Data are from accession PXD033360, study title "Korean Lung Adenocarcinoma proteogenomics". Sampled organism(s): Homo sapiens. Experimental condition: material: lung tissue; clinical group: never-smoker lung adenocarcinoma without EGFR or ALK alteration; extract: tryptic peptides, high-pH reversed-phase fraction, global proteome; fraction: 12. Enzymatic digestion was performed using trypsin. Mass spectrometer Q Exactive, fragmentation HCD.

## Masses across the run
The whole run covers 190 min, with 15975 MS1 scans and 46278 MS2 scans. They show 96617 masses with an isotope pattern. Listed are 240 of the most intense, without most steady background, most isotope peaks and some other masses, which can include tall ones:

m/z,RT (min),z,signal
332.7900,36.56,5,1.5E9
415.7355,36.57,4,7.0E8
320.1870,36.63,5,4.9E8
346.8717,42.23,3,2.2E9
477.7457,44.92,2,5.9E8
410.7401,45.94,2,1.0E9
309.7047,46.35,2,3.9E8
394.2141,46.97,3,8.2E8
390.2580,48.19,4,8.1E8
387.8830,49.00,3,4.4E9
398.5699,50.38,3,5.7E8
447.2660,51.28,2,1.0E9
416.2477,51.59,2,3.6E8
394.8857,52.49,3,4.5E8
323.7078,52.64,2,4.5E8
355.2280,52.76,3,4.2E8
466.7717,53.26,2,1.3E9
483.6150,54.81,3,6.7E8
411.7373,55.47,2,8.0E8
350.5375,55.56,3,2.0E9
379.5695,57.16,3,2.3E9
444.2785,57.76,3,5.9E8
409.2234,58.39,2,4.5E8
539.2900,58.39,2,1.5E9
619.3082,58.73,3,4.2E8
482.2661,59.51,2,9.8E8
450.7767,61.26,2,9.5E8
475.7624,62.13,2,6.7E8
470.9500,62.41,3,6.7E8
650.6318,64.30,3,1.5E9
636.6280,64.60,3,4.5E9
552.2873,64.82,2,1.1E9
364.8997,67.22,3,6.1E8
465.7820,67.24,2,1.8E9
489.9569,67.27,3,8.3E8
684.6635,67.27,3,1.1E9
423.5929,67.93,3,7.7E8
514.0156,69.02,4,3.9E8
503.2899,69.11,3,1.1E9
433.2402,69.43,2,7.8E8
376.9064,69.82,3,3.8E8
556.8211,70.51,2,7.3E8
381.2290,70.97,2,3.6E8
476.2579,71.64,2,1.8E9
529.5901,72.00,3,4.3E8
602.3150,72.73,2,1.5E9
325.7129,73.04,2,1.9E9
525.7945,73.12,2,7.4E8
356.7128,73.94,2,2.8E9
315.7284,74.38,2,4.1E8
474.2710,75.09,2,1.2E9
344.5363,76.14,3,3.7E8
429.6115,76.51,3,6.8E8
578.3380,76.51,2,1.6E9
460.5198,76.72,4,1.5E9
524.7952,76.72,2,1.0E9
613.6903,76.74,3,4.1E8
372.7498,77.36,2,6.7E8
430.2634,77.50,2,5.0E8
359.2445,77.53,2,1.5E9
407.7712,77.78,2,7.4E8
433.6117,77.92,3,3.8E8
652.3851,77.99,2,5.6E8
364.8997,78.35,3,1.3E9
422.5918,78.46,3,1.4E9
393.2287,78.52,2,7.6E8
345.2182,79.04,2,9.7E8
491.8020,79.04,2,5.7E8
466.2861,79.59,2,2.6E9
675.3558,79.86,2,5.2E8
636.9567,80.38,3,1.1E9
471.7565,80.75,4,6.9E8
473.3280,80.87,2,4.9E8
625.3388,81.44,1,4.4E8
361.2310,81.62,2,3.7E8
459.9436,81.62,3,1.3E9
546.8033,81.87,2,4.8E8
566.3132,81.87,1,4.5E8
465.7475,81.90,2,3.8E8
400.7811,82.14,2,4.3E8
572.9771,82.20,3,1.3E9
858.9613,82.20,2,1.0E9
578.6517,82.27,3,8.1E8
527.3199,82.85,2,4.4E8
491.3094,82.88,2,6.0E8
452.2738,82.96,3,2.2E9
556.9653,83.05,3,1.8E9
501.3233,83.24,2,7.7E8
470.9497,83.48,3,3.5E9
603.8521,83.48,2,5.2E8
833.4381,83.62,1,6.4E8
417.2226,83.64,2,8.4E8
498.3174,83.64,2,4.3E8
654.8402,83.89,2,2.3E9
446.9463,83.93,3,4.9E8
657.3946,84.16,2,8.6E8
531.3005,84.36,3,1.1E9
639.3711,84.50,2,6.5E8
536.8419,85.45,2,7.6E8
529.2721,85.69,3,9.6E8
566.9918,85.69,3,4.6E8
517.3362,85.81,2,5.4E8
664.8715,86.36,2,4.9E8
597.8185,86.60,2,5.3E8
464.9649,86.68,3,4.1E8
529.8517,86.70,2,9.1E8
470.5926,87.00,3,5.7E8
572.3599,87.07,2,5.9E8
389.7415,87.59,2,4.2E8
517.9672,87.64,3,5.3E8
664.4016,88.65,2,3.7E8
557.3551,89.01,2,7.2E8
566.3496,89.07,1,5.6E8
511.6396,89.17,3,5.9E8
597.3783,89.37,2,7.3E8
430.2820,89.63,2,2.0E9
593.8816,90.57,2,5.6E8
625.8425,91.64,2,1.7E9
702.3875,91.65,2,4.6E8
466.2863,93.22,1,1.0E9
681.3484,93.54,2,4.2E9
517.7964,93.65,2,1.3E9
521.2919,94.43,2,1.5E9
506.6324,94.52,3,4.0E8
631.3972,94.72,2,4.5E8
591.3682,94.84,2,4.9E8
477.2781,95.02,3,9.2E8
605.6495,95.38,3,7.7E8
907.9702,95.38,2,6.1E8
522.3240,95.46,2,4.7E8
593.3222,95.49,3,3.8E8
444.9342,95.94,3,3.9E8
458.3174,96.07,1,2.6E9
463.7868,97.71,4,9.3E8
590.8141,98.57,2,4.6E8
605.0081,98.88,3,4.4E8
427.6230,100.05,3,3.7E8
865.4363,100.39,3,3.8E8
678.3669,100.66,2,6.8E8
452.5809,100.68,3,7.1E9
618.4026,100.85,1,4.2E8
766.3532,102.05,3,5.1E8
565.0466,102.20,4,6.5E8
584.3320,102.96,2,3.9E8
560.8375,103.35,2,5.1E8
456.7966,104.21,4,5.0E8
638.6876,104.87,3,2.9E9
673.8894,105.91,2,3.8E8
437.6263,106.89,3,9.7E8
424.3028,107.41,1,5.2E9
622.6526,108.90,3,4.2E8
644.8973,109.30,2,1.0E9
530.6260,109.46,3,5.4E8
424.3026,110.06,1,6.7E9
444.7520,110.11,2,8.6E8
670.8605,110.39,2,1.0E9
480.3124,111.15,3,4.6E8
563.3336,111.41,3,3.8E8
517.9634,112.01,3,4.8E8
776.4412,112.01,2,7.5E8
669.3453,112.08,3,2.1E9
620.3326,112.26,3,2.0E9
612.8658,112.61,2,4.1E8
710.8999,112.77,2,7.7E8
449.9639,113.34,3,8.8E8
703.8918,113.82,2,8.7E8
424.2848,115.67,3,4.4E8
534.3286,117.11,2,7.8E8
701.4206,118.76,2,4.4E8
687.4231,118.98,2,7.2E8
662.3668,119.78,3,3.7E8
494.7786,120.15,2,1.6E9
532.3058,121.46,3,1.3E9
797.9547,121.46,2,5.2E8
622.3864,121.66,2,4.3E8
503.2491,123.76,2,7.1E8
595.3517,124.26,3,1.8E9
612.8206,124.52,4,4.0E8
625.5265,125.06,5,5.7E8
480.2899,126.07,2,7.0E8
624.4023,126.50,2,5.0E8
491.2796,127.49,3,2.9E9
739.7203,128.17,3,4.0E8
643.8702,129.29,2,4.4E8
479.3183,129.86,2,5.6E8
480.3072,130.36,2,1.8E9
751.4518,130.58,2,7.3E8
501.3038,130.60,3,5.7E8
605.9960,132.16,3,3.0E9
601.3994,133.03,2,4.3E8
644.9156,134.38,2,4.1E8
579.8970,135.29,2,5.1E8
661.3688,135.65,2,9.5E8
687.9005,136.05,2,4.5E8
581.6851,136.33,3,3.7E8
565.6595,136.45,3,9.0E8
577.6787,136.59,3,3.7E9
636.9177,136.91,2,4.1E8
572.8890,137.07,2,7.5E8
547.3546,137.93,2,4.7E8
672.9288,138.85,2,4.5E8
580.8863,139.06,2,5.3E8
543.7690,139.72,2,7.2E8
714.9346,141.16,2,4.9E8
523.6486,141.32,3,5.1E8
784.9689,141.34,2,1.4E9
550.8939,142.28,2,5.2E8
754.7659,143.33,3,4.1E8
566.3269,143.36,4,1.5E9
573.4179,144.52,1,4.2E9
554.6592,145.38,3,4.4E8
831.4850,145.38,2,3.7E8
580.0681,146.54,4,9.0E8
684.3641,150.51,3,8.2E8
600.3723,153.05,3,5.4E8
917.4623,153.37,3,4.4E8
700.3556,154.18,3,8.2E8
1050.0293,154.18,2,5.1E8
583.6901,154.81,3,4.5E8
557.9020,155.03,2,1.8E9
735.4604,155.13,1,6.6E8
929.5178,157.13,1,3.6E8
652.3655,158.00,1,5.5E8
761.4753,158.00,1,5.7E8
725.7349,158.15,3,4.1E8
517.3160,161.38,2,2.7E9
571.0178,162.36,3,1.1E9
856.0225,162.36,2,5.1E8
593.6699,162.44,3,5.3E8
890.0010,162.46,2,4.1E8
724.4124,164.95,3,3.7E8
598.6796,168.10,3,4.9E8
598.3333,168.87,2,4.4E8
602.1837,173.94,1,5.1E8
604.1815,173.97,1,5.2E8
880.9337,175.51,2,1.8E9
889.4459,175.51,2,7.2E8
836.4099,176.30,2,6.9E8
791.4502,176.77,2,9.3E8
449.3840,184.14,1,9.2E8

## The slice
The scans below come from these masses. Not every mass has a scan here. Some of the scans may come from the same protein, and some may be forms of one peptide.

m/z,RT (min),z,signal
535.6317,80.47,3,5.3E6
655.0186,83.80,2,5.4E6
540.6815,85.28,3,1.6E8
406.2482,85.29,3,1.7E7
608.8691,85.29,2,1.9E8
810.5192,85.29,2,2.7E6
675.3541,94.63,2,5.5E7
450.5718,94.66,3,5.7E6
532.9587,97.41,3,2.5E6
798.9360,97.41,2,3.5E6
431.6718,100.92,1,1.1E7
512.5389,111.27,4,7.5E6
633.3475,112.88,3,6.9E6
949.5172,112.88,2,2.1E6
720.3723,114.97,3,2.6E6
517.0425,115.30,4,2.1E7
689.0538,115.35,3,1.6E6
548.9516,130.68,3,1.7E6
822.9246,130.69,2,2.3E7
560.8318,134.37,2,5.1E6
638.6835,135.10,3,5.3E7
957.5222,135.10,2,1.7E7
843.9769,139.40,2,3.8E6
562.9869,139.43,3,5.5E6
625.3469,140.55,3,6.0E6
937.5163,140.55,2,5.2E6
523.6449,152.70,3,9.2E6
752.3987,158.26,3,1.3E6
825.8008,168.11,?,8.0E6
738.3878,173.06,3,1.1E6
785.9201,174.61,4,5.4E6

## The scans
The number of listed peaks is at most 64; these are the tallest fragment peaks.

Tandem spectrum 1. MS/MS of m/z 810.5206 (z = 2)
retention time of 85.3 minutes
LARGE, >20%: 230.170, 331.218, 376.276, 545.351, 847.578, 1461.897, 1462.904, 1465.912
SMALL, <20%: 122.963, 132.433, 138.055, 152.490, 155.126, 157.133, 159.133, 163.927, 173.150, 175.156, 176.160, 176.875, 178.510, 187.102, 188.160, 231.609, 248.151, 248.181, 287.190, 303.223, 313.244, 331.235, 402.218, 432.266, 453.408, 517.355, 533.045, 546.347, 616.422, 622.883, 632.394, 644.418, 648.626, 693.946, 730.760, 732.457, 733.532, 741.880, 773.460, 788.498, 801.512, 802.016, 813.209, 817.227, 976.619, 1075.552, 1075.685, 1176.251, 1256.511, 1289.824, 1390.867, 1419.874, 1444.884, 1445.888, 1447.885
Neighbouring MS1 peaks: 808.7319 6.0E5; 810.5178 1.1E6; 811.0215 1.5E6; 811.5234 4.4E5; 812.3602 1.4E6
Likeliest peptide: [+229.1629]-TTLVENK[+229.1629]K[+229.1629], probability 99%
Source protein: Large ribosomal subunit protein eL8 (RPL7A, P62424)
Peak labels: cleaved tag (230.170), a1 (303.223), b1 (331.218), y1 (376.276), b2 (432.266), a3 (517.355), b3 (545.351), a4 (616.422), b7²⁺ (622.883), b4 (644.418), y2 (733.532), b5 (773.460), p-H2O²⁺ (801.512), y3 (847.578), y4 (976.619), y5 (1075.685), y7 (1289.824)

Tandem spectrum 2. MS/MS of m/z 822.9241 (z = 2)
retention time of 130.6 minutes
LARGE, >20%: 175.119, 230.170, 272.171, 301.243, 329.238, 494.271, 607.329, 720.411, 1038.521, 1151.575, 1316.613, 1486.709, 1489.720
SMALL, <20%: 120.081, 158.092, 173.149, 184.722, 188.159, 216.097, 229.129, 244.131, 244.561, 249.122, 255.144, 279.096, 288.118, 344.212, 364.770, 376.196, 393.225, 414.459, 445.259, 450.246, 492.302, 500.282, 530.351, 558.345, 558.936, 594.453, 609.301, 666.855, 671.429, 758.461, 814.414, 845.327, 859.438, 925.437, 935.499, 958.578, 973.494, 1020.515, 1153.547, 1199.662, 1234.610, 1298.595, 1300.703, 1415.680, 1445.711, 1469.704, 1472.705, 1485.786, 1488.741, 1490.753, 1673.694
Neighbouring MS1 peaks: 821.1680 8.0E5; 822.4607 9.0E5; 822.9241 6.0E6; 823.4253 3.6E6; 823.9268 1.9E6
Likeliest peptide: [+229.1629]-VYDITNTDTFAR, probability 99%
Source protein: Ras-related protein Rab-5C (RAB5C, P51148)
Peak labels: imm. F (120.081), y1-NH3 (158.092), y1 (175.119), internal TN (216.097), y2-NH3 (229.129), cleaved tag (230.170), internal TF (249.122), internal YD (279.096), a1 (301.243), b1 (329.238), y3-NH3 (376.196), y3 (393.225), b2 (492.302), y4 (494.271), b3 (607.329), y5 (609.301), b4 (720.411), p-NH3²⁺ (814.414), y8 (925.437), b6 (935.499), y9-H2O (1020.515), y9 (1038.521), b8 (1151.575), y10 (1153.547), b9-H2O (1234.610), y11-H2O (1298.595), y11 (1316.613)

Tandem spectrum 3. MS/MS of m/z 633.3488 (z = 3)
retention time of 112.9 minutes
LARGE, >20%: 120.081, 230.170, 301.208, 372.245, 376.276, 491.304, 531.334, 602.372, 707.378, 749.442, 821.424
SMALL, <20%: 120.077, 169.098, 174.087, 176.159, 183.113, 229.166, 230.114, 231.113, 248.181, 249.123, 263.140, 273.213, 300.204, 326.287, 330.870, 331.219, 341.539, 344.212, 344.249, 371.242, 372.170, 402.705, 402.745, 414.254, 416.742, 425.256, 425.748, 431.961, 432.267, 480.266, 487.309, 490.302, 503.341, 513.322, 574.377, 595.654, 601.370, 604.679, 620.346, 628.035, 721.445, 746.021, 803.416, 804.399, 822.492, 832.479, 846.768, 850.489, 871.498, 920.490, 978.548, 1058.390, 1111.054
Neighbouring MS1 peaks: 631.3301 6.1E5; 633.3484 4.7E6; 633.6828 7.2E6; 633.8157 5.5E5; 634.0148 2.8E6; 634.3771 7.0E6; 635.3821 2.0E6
Likeliest peptide: [+229.1629]-TTVAFTQVNSEDK[+229.1629], probability 99%
Source protein: Large ribosomal subunit protein eL8 (RPL7A, P62424)
Peak labels: imm. F (120.081), internal TQ (230.114), cleaved tag (230.170), internal FT-H2O (231.113), internal FT (249.123), b1 (331.219), y1 (376.276), y5-NH3²⁺ (402.705), b2-H2O (414.254), b2 (432.267), y2 (491.304), a3 (503.341), b3-H2O (513.322), b3 (531.334), a4 (574.377), b4 (602.372), y3 (620.346), y4 (707.378), a5 (721.445), b5 (749.442), y5-H2O (803.416), y5-NH3 (804.399), y5 (821.424), a6 (822.492), b6-H2O (832.479), b6 (850.489), y6 (920.490), b7 (978.548)

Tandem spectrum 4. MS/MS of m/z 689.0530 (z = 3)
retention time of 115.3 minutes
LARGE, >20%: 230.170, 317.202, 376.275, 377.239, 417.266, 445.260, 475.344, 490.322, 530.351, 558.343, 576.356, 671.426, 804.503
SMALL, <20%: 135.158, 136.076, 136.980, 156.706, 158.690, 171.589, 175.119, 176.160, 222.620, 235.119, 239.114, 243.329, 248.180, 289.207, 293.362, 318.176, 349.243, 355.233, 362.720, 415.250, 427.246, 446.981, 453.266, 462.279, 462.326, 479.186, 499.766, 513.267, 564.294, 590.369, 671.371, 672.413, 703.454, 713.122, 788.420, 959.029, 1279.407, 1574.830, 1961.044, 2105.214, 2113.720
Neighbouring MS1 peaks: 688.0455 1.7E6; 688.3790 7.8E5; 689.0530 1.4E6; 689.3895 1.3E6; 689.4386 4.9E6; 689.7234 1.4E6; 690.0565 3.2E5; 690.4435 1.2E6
Likeliest peptide: [+229.1629]-FIPHEN[+0.9840]GVHTIDVK[+229.1629], probability 95%
Source protein: Filamin-B (FLNB, O75369)
Peak labels: cleaved tag (230.170), a1 (349.243), b4²⁺ (362.720), y1 (376.275), b1 (377.239), b5²⁺ (427.246), y6-H2O²⁺ (462.279), a2 (462.326), y2 (475.344), internal PHEN[+0.9840] (479.186), b2 (490.322), b7²⁺ (513.267), y3 (590.369), y10²⁺ (671.371), y4 (703.454), y12²⁺ (788.420), y5 (804.503)

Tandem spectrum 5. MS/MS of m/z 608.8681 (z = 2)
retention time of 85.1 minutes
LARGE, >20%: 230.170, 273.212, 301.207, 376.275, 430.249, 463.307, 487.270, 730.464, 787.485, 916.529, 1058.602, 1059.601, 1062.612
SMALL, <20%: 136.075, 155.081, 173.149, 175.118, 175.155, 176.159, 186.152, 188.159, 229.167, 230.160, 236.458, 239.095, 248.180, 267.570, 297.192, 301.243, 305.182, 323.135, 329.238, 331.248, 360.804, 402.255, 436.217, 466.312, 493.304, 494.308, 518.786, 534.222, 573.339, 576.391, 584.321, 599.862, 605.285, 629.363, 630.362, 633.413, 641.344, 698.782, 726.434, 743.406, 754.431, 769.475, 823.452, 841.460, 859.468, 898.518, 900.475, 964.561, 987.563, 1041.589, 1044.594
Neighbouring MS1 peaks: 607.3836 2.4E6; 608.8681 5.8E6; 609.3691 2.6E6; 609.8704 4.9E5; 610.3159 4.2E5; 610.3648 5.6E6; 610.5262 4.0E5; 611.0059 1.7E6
Likeliest peptide: [+229.1629]-AEGPGLSK[+229.1629], probability 99%
Source protein: Filamin-B (FLNB, O75369)
Peak labels: internal GP (155.081), cleaved tag (230.170), a1 (273.212), b1 (301.207), y1 (376.275), a2 (402.255), b2 (430.249), y2 (463.307), b3 (487.270), y3 (576.391), b4 (584.321), p-H2O²⁺ (599.862), y4 (633.413), b5 (641.344), a6 (726.434), y5 (730.464), b6 (754.431), y6-H2O (769.475), y6 (787.485), b7-H2O (823.452), b7 (841.460), y7-H2O (898.518), y7 (916.529)

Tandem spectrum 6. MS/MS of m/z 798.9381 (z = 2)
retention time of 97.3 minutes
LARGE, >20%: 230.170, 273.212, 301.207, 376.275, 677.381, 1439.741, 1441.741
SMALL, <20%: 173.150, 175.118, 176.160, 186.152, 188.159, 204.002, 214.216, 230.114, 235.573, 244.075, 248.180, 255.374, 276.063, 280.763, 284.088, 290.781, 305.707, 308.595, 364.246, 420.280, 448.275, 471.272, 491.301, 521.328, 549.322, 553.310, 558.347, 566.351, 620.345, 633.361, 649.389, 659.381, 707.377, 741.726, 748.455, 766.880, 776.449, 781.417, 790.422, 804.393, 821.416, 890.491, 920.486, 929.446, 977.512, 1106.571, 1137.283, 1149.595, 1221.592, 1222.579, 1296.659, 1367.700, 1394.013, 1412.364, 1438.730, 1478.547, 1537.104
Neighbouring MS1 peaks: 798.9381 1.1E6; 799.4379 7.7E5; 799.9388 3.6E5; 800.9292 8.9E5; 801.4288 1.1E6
Compared with scan 3, this peptide measures about 301.16 Da lighter. Shared peaks include scan 3's y1, y2, y3, y4, y5 and y6. Shifted by that mass: that scan's b4 to 301.207 (b1 here), b5 to 448.275 (b2 here), b6 to 549.322 (b3 here), b7 to 677.381 (b4 here).
Likeliest peptide: [+229.1629]-AFTQVNSEDK[+229.1629], probability 99%
Source protein: Large ribosomal subunit protein eL8 (RPL7A, P62424)
Peak labels: internal TQ (230.114), cleaved tag (230.170), a1 (273.212), b1 (301.207), y1 (376.275), a2 (420.280), b2 (448.275), y2 (491.301), a3 (521.328), b3 (549.322), y3 (620.345), a4 (649.389), b4 (677.381), y4 (707.377), a5 (748.455), b5 (776.449), p-NH3²⁺ (790.422), y5-NH3 (804.393), y5 (821.416), b6 (890.491), y6 (920.486), b8 (1106.571), y8 (1149.595), b9 (1221.592), y9 (1296.659)

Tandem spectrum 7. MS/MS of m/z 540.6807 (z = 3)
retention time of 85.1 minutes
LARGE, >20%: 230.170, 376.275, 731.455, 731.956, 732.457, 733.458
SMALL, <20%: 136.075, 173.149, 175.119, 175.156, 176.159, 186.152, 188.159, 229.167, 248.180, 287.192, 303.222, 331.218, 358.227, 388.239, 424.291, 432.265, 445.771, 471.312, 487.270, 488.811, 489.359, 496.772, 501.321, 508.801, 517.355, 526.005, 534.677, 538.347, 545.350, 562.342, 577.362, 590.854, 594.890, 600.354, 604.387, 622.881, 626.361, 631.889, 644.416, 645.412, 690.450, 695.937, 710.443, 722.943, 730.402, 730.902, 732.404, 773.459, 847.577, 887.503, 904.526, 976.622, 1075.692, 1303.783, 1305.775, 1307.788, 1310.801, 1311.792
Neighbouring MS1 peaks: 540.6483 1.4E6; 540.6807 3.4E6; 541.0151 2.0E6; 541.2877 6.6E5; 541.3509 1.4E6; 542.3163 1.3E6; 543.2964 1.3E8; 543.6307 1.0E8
Same neutral mass as scan 1, at another charge and at about the same time. Shared peaks include that scan's b3, b4, b5, b7²⁺, y1, y3, y4 and y5.
Likeliest peptide: [+229.1629]-TTLVENK[+229.1629]K[+229.1629], probability 99%
Source protein: Large ribosomal subunit protein eL8 (RPL7A, P62424)
Peak labels: cleaved tag (230.170), a1 (303.222), b1 (331.218), y1 (376.275), y3²⁺ (424.291), b2 (432.265), y4²⁺ (488.811), a3 (517.355), p-H2O³⁺ (534.677), y5²⁺ (538.347), b3 (545.350), y6²⁺ (594.890), b7²⁺ (622.881), b4 (644.416), y7²⁺ (645.412), b5 (773.459), y3 (847.577), b6 (887.503), y4 (976.622), y5 (1075.692)

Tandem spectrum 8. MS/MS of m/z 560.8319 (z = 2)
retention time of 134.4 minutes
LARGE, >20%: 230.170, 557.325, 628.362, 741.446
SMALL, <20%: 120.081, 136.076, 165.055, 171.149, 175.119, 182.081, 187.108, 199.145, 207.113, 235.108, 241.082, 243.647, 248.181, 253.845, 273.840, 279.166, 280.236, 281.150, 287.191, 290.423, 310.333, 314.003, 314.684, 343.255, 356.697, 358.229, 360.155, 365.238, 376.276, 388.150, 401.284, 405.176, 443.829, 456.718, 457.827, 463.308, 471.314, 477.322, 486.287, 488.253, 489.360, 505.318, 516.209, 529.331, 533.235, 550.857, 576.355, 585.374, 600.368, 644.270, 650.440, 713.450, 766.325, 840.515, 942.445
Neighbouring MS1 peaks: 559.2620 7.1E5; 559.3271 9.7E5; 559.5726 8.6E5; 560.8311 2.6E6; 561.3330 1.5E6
Likeliest peptide: [+229.1629]-GAQAAIVVY, probability 99%
Source protein: Ras-related protein Rab-5C (RAB5C, P51148) (or a close relative)
Peak labels: imm. Y (136.076), internal VV-CO (171.149), y1 (182.081), internal VV (199.145), cleaved tag (230.170), y2 (281.150), b1 (287.191), b2 (358.229), b3 (486.287), a4 (529.331), b4 (557.325), a5 (600.368), b5 (628.362), a6 (713.450), b6 (741.446), b7 (840.515)

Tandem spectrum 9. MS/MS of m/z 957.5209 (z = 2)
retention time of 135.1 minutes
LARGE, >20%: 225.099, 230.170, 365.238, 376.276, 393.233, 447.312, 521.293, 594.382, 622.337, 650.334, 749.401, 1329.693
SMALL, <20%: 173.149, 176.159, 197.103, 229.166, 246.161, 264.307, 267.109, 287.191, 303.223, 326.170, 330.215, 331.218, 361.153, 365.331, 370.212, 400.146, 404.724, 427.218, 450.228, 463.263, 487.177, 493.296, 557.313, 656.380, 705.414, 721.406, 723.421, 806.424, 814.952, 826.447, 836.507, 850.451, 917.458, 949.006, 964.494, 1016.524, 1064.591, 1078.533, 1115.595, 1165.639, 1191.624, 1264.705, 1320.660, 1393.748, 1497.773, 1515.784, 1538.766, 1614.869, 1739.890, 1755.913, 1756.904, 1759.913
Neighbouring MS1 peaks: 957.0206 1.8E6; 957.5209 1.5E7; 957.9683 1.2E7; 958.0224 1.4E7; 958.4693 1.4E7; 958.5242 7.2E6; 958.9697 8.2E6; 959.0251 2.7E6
Likeliest peptide: [+229.1629]-YQEVTNNLEFAK[+229.1629], probability 99%
Source protein: Caprin-1 (CAPRIN1, Q14444)
Peak labels: cleaved tag (230.170), a1 (365.238), y1 (376.276), b1 (393.233), y2 (447.312), a2 (493.296), b2 (521.293), y3 (594.382), a3 (622.337), b3 (650.334), y4-H2O (705.414), a4 (721.406), y4 (723.421), b4 (749.401), y5 (836.507), b5 (850.451), p-NH3²⁺ (949.006), b6 (964.494), y7 (1064.591), b7 (1078.533), y8 (1165.639), b8 (1191.624), y9 (1264.705), b9 (1320.660), y10 (1393.748), b11 (1538.766)

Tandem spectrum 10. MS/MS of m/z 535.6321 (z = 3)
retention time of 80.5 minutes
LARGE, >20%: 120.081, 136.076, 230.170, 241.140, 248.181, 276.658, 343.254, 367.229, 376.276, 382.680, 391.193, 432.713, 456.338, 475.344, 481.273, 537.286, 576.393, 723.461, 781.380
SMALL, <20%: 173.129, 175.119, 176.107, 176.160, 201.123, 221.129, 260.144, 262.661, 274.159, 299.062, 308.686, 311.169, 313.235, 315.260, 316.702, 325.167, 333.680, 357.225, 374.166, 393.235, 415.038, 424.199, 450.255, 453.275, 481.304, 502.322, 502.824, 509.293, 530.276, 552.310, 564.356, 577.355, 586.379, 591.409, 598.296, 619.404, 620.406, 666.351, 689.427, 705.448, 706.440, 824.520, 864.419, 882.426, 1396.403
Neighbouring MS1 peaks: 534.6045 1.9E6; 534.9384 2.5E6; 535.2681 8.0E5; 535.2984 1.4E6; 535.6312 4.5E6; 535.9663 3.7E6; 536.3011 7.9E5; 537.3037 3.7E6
Likeliest peptide: [+229.1629]-HNANDTFTVK[+229.1629], probability 99%
Source protein: Filamin-B (FLNB, O75369)
Peak labels: imm. F (120.081), internal TV-CO (173.129), internal TV (201.123), cleaved tag (230.170), b2²⁺ (241.140), b3²⁺ (276.658), b4-NH3²⁺ (325.167), b4²⁺ (333.680), b1 (367.229), y1 (376.276), b5-NH3²⁺ (382.680), b5²⁺ (391.193), b6-H2O²⁺ (432.713), a2 (453.275), y2 (475.344), b2 (481.273), b3 (552.310), y3 (576.393), b4 (666.351), y4-H2O (705.448), y4-NH3 (706.440), y4 (723.461), b5 (781.380), b6-H2O (864.419), b6 (882.426)

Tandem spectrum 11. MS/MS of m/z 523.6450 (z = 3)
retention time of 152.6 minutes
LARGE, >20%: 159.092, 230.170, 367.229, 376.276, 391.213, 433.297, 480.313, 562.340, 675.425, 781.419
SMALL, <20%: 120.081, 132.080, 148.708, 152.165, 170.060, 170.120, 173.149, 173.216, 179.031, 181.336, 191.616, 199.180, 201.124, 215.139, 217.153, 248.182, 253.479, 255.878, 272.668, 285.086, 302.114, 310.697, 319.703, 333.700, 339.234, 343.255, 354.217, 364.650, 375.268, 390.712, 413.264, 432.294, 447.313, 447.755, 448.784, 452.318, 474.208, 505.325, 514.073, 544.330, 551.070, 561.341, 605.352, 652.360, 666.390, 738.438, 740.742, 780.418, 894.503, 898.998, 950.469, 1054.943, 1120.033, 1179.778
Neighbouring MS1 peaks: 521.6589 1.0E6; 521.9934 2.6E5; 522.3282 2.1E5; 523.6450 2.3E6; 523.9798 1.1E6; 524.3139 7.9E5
Likeliest peptide: [+229.1629]-HLWDLLEGK[+229.1629], probability 99%
Source protein: Caprin-1 (CAPRIN1, Q14444)
Peak labels: imm. W (159.092), y2²⁺ (217.153), cleaved tag (230.170), y3-H2O²⁺ (272.668), internal WD (302.114), b3²⁺ (333.700), a1 (339.234), b1 (367.229), y1 (376.276), b4²⁺ (391.213), y2 (433.297), b5²⁺ (447.755), a2 (452.318), b2 (480.313), y3-H2O (544.330), y3 (562.340), b3 (666.390), y4 (675.425), b4 (781.419), b5 (894.503)

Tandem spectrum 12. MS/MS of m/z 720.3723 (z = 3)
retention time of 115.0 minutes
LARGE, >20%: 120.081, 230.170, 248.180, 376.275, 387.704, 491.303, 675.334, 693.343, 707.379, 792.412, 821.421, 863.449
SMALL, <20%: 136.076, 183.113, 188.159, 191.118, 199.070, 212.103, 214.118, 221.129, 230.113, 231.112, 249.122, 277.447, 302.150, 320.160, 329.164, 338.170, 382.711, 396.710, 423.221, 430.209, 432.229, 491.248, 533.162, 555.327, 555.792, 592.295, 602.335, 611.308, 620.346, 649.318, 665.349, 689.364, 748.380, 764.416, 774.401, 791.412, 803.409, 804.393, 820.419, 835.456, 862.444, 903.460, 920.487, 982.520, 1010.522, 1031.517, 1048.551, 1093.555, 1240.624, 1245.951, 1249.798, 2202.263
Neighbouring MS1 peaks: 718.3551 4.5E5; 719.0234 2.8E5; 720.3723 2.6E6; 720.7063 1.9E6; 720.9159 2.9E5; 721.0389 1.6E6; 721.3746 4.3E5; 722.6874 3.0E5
Against scan 3, this peptide measures about 261.07 Da heavier. Shared peaks include scan 3's y1, y2, y3, y4, y5 and y6. Shifted by that mass: scan 3's b1 to 592.295 (b3 here), b2 to 693.343 (b4 here), b3 to 792.412 (b5 here), b4 to 863.449 (b6 here), b5 to 1010.522 (b7 here).
Likeliest peptide: [+229.1629]-TC[+57.0215]TTVAFTQVNSEDK[+229.1629], probability 99%
Source protein: Large ribosomal subunit protein eL8 (RPL7A, P62424)
Peak labels: imm. F (120.081), internal TQ-H2O (212.103), internal VN (214.118), internal FT-CO (221.129), internal TQ (230.113), cleaved tag (230.170), internal FT-H2O (231.112), internal FT (249.122), internal AFT-H2O (302.150), internal AFT (320.160), y1 (376.275), b2 (491.248), y2 (491.303), b3 (592.295), y3-H2O (602.335), y3 (620.346), a4 (665.349), b4-H2O (675.334), y4-H2O (689.364), b4 (693.343), y4 (707.379), a5 (764.416), b5-H2O (774.401), b5 (792.412), y5-H2O (803.409), y5-NH3 (804.393), y5 (821.421), a6 (835.456), b6 (863.449), y6-NH3 (903.460), y6 (920.487), a7 (982.520), b7 (1010.522), y7-NH3 (1031.517), y7 (1048.551), b8-H2O (1093.555)

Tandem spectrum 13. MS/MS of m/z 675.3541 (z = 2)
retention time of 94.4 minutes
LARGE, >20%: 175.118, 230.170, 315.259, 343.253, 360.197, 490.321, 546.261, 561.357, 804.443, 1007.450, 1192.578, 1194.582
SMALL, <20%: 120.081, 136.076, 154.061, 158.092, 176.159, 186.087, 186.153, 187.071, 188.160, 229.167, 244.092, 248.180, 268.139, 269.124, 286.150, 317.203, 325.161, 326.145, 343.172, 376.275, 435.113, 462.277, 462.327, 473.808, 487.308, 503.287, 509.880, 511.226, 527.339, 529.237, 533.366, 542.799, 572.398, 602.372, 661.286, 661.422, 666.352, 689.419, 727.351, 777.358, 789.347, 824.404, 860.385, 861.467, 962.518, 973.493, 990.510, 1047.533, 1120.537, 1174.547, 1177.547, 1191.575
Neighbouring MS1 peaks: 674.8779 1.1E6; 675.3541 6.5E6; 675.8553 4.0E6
Likeliest peptide: [+229.1629]-IFAQDGEGQR, probability 99%
Source protein: Filamin-B (FLNB, O75369)
Peak labels: imm. F (120.081), y1-NH3 (158.092), y1 (175.118), internal GQ (186.087), internal GE (187.071), cleaved tag (230.170), internal QD (244.092), y2-NH3 (286.150), a1 (315.259), y3-NH3 (343.172), b1 (343.253), y3 (360.197), a2 (462.327), b2 (490.321), y5-NH3 (529.237), a3 (533.366), y5 (546.261), b3 (561.357), y6 (661.286), a4 (661.422), p-H2O²⁺ (666.352), b4 (689.419), y7 (789.347), b5 (804.443), y8 (860.385), b6 (861.467), a7 (962.518), b7 (990.510), y9 (1007.450), b8 (1047.533)

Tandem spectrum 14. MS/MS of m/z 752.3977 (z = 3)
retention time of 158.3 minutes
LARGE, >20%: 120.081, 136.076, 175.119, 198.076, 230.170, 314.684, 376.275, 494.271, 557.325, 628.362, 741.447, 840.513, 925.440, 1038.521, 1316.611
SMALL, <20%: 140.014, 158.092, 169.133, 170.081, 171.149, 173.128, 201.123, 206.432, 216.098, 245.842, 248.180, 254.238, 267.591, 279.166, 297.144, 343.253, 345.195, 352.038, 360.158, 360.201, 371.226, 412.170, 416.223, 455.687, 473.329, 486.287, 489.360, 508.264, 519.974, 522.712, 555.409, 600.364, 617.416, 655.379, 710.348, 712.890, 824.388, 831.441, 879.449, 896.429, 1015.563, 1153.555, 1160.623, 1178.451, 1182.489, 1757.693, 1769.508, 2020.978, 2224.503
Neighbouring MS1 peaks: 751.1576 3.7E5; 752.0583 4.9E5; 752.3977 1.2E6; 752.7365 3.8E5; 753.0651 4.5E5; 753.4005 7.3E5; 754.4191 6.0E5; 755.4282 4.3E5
Against scan 2, this peptide measures about 610.34 Da heavier. The peaks in common include scan 2's y1, y4, y8, y9, y10 and y11.
Likeliest peptide: [+229.1629]-GAQAAIVVYDITNTDTFAR, probability 99%
Source protein: Ras-related protein Rab-5C (RAB5C, P51148)
Peak labels: imm. F (120.081), imm. Y (136.076), y1-NH3 (158.092), y1 (175.119), internal TN (216.098), cleaved tag (230.170), b3 (486.287), y4 (494.271), b4 (557.325), a5 (600.364), b5 (628.362), y6 (710.348), b6 (741.447), y7 (824.388), b7 (840.513), y8 (925.440), y9 (1038.521), y10 (1153.555), y11 (1316.611)

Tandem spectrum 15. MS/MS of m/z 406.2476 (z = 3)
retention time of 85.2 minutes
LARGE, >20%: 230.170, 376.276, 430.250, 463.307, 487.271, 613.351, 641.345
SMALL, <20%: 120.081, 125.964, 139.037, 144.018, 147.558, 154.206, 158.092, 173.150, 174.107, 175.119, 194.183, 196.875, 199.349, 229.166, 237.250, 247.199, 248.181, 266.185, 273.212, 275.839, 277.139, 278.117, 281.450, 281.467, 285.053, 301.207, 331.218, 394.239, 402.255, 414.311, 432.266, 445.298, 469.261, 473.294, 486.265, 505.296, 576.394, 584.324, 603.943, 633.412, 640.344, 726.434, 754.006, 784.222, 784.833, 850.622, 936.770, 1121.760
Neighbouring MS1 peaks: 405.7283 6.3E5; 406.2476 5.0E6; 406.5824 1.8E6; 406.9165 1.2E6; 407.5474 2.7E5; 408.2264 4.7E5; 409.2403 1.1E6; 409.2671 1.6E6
Same neutral mass as scan 5, at another charge and at about the same time. Shared peaks include that scan's b2, b3, b4, b5, y1, y2, y3 and y4.
Likeliest peptide: [+229.1629]-AEGPGLSK[+229.1629], probability 99%
Source protein: Filamin-B (FLNB, O75369)
Peak labels: cleaved tag (230.170), a1 (273.212), b1 (301.207), y1 (376.276), a2 (402.255), b2 (430.250), y2-H2O (445.298), y2 (463.307), b3-H2O (469.261), b3 (487.271), y3 (576.394), b4 (584.324), a5 (613.351), y4 (633.412), b5 (641.345)

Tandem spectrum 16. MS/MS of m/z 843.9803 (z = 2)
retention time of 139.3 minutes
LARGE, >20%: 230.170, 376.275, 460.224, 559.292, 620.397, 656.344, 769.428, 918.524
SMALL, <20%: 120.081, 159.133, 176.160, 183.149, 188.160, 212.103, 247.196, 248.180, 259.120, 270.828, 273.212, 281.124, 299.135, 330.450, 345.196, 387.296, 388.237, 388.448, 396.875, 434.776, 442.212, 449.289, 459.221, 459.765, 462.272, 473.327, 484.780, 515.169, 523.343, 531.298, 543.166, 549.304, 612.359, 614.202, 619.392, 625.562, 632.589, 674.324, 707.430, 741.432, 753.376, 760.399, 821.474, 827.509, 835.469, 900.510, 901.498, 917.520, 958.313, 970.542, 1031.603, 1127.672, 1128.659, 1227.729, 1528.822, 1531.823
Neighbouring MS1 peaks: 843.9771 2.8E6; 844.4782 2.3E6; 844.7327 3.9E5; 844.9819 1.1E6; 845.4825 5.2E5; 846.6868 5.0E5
Likeliest peptide: [+229.1629]-DDVPIPNSPFK[+229.1629], probability 99%
Source protein: Filamin-B (FLNB, O75369)
Peak labels: imm. F (120.081), internal PN (212.103), cleaved tag (230.170), internal PNS-H2O (281.124), internal PNS (299.135), b1 (345.196), y1 (376.275), b2-H2O (442.212), y6²⁺ (459.765), b2 (460.224), y2 (523.343), a3 (531.298), b3 (559.292), y3 (620.397), b4 (656.344), y4 (707.430), a5 (741.432), b5 (769.428), y5 (821.474), p-NH3²⁺ (835.469), y6-H2O (900.510), y6-NH3 (901.498), y6 (918.524), y7 (1031.603), y8 (1128.659), y9 (1227.729)

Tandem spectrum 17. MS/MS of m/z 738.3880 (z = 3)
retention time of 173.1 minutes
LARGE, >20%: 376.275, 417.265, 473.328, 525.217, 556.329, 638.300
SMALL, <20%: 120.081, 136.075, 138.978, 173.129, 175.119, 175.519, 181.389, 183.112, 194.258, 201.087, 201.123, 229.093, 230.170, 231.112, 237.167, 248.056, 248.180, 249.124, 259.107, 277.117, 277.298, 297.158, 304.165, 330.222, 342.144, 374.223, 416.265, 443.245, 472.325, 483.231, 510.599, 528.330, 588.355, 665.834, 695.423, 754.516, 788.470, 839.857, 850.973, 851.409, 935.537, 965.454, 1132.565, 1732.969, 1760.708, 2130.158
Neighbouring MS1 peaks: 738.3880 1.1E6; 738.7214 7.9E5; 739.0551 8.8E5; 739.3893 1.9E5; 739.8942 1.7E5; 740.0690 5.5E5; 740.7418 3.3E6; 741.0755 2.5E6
Likeliest peptide: [+229.1629]-SGC[+47.9847]IVNNLAEFTVDPK[+229.1629], probability 90%
Source protein: Filamin-B (FLNB, O75369)
Peak labels: imm. F (120.081), internal TV-CO (173.129), internal TV-H2O (183.112), internal AE (201.087), internal TV (201.123), internal NN (229.093), cleaved tag (230.170), internal FT-H2O (231.112), y2²⁺ (237.167), internal FT (249.124), internal EF-H2O (259.107), internal EF (277.117), b2 (374.223), y1 (376.275), y2 (473.328), b3 (525.217), y3 (588.355), b4 (638.300), y5 (788.470), b6 (851.409), y6 (935.537), b7 (965.454)

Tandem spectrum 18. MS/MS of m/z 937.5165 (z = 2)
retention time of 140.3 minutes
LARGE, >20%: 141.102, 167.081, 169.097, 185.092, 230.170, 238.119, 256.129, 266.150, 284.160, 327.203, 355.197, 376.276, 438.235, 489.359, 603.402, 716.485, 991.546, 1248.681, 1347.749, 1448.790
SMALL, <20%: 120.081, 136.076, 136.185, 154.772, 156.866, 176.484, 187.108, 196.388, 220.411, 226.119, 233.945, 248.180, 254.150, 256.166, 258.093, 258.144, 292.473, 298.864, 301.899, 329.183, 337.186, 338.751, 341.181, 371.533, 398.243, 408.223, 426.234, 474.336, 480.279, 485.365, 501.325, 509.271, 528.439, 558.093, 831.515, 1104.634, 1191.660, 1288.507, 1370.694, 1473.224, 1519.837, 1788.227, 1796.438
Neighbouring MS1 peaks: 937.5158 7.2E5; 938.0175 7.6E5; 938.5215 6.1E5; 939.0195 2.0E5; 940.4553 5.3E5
Likeliest peptide: APSVATVGSIC[+57.0215]DLNLK[+229.1629], probability 99%
Source protein: Filamin-B (FLNB, O75369)
Peak labels: a2 (141.102), internal PS-H2O (167.081), b2 (169.097), internal PS (185.092), internal SV (187.108), cleaved tag (230.170), b3-H2O (238.119), b3 (256.129), internal SVA (258.144), internal PSV-H2O (266.150), internal PSV (284.160), a4 (327.203), internal ATVG (329.183), b4-H2O (337.186), b4 (355.197), y1 (376.276), a5 (398.243), b5-H2O (408.223), b5 (426.234), y2 (489.359), b6-H2O (509.271), y3 (603.402), y4 (716.485), y5 (831.515), y6 (991.546), y7 (1104.634), y8 (1191.660), y9 (1248.681), y10 (1347.749), y11 (1448.790), y12 (1519.837)

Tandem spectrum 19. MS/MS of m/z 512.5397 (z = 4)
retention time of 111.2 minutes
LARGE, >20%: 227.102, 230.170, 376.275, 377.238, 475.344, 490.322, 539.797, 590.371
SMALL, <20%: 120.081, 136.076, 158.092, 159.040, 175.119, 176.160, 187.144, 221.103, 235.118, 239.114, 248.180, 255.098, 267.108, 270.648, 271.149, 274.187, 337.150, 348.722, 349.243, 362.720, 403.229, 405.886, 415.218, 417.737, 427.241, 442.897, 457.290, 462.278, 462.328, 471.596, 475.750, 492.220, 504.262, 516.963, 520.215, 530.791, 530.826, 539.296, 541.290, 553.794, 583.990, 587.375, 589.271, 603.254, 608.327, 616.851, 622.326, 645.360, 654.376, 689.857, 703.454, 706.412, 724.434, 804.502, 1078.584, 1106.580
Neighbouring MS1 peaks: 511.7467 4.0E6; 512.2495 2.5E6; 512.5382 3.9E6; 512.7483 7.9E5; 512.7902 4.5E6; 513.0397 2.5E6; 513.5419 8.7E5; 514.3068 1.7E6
Against scan 4, this peptide measures about 18.01 Da lighter. Shared peaks include scan 4's b2, b4²⁺, b5²⁺, y1, y2, y3, y4 and y5. Moved by the same mass, divided by the ion's charge: scan 4's b7²⁺ to 504.262.
Likeliest peptide: [+229.1629]-FIPHEN[-17.0265]GVHTIDVK[+229.1629], probability 75%
Source protein: Filamin-B (FLNB, O75369), if the peptide is right
Peak labels: imm. F (120.081), internal HT-H2O (221.103), cleaved tag (230.170), internal PH (235.118), internal HT (239.114), internal HE (267.108), a1 (349.243), b4²⁺ (362.720), y1 (376.275), b1 (377.238), b9³⁺ (415.218), b5²⁺ (427.241), y6-H2O²⁺ (462.278), a2 (462.328), y2 (475.344), b6²⁺ (475.750), b2 (490.322), b7²⁺ (504.262), b8²⁺ (553.794), b3 (587.375), y3 (590.371), b9²⁺ (622.326), y4 (703.454), b4 (724.434), y5 (804.502), a8 (1078.584), b8 (1106.580)

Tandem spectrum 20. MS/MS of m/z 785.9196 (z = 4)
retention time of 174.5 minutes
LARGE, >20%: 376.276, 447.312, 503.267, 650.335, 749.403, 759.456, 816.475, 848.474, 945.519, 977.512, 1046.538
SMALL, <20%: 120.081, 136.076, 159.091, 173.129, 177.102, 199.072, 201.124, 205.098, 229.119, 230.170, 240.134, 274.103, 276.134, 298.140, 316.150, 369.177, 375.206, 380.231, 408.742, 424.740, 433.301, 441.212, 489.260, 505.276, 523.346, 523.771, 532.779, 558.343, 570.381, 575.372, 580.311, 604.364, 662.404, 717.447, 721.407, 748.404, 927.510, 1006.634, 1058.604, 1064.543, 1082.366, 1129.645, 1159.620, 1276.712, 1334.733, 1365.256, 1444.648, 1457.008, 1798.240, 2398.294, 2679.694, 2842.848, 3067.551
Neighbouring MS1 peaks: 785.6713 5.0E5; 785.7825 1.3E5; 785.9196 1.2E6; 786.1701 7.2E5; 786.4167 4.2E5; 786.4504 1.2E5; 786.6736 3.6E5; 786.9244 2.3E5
Likeliest peptide: [+229.1629]-SADFVVESIGSEVGSLGFAIEGPSQAK[+229.1629] picked at isotope +1, probability 99%
Source protein: Filamin-B (FLNB, O75369)
Peak labels: imm. F (120.081), internal SI-CO (173.129), internal GF-CO (177.102), internal SI (201.124), internal GF (205.098), internal VE (229.119), cleaved tag (230.170), internal GSE (274.103), internal GFA (276.134), internal VES-H2O (298.140), internal VES (316.150), y1 (376.276), y5²⁺ (380.231), y6²⁺ (408.742), y2 (447.312), b3 (503.267), y3-NH3 (558.343), y3 (575.372), b4 (650.335), y4 (662.404), a5 (721.407), b5 (749.403), y5 (759.456), y6 (816.475), b6 (848.474), y7-H2O (927.510), y7 (945.519), b7 (977.512), b8-H2O (1046.538), y8 (1058.604), b8 (1064.543), y9 (1129.645), b9-H2O (1159.620), y10 (1276.712)

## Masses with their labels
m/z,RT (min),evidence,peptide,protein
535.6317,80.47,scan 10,[+229.1629]-HNANDTFTVK[+229.1629],FLNB
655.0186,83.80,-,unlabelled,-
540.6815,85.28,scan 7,[+229.1629]-TTLVENK[+229.1629]K[+229.1629],RPL7A
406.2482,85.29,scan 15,[+229.1629]-AEGPGLSK[+229.1629],FLNB
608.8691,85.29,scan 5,[+229.1629]-AEGPGLSK[+229.1629],FLNB
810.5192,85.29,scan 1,[+229.1629]-TTLVENK[+229.1629]K[+229.1629],RPL7A
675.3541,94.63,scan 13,[+229.1629]-IFAQDGEGQR,FLNB
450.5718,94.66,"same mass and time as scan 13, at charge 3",[+229.1629]-IFAQDGEGQR,FLNB
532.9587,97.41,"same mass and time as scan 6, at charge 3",[+229.1629]-AFTQVNSEDK[+229.1629],RPL7A
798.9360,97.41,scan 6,[+229.1629]-AFTQVNSEDK[+229.1629],RPL7A
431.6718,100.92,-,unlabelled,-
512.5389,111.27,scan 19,[+229.1629]-FIPHEN[-17.0265]GVHTIDVK[+229.1629] (uncertain),"FLNB, if the peptide is right"
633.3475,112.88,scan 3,[+229.1629]-TTVAFTQVNSEDK[+229.1629],RPL7A
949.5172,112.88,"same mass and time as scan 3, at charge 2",[+229.1629]-TTVAFTQVNSEDK[+229.1629],RPL7A
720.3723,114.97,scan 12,[+229.1629]-TC[+57.0215]TTVAFTQVNSEDK[+229.1629],RPL7A
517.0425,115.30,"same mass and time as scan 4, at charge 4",[+229.1629]-FIPHEN[+0.9840]GVHTIDVK[+229.1629],FLNB
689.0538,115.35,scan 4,[+229.1629]-FIPHEN[+0.9840]GVHTIDVK[+229.1629],FLNB
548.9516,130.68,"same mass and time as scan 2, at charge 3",[+229.1629]-VYDITNTDTFAR,RAB5C
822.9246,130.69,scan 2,[+229.1629]-VYDITNTDTFAR,RAB5C
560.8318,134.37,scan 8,[+229.1629]-GAQAAIVVY,RAB5C (or a close relative)
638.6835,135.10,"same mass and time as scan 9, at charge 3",[+229.1629]-YQEVTNNLEFAK[+229.1629],CAPRIN1
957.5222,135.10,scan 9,[+229.1629]-YQEVTNNLEFAK[+229.1629],CAPRIN1
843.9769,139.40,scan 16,[+229.1629]-DDVPIPNSPFK[+229.1629],FLNB
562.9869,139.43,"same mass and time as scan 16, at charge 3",[+229.1629]-DDVPIPNSPFK[+229.1629],FLNB
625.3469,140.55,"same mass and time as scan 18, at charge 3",APSVATVGSIC[+57.0215]DLNLK[+229.1629],FLNB
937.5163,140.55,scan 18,APSVATVGSIC[+57.0215]DLNLK[+229.1629],FLNB
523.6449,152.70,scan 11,[+229.1629]-HLWDLLEGK[+229.1629],CAPRIN1
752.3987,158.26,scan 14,[+229.1629]-GAQAAIVVYDITNTDTFAR,RAB5C
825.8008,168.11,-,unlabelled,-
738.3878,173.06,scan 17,[+229.1629]-SGC[+47.9847]IVNNLAEFTVDPK[+229.1629],FLNB
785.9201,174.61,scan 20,[+229.1629]-SADFVVESIGSEVGSLGFAIEGPSQAK[+229.1629] picked at isotope +1,FLNB

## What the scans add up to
- Scans 1, 3, 6, 7 and 12: 4 peptides of Large ribosomal subunit protein eL8 (RPL7A, P62424). These scans cover residues 144-151 and 198-212 of its 266 residues.
- Scans 2, 8 and 14: 3 peptides of Ras-related protein Rab-5C (RAB5C, P51148). These scans cover residues 93-111 of its 216 residues. 1 of the peptides could also come from a close relative.
- Scans 4, 5, 10, 13, 15, 16, 17, 18 and 20: 8 peptides of Filamin-B (FLNB, O75369). These scans cover residues 567-593, 658-673, 682-691, 801-810, 850-857, 1309-1319, 2105-2120 and 2347-2360 of its 2602 residues. Scan 19 may belong here too.
- Scans 9 and 11: 2 peptides of Caprin-1 (CAPRIN1, Q14444). These scans cover residues 99-110 and 213-221 of its 709 residues.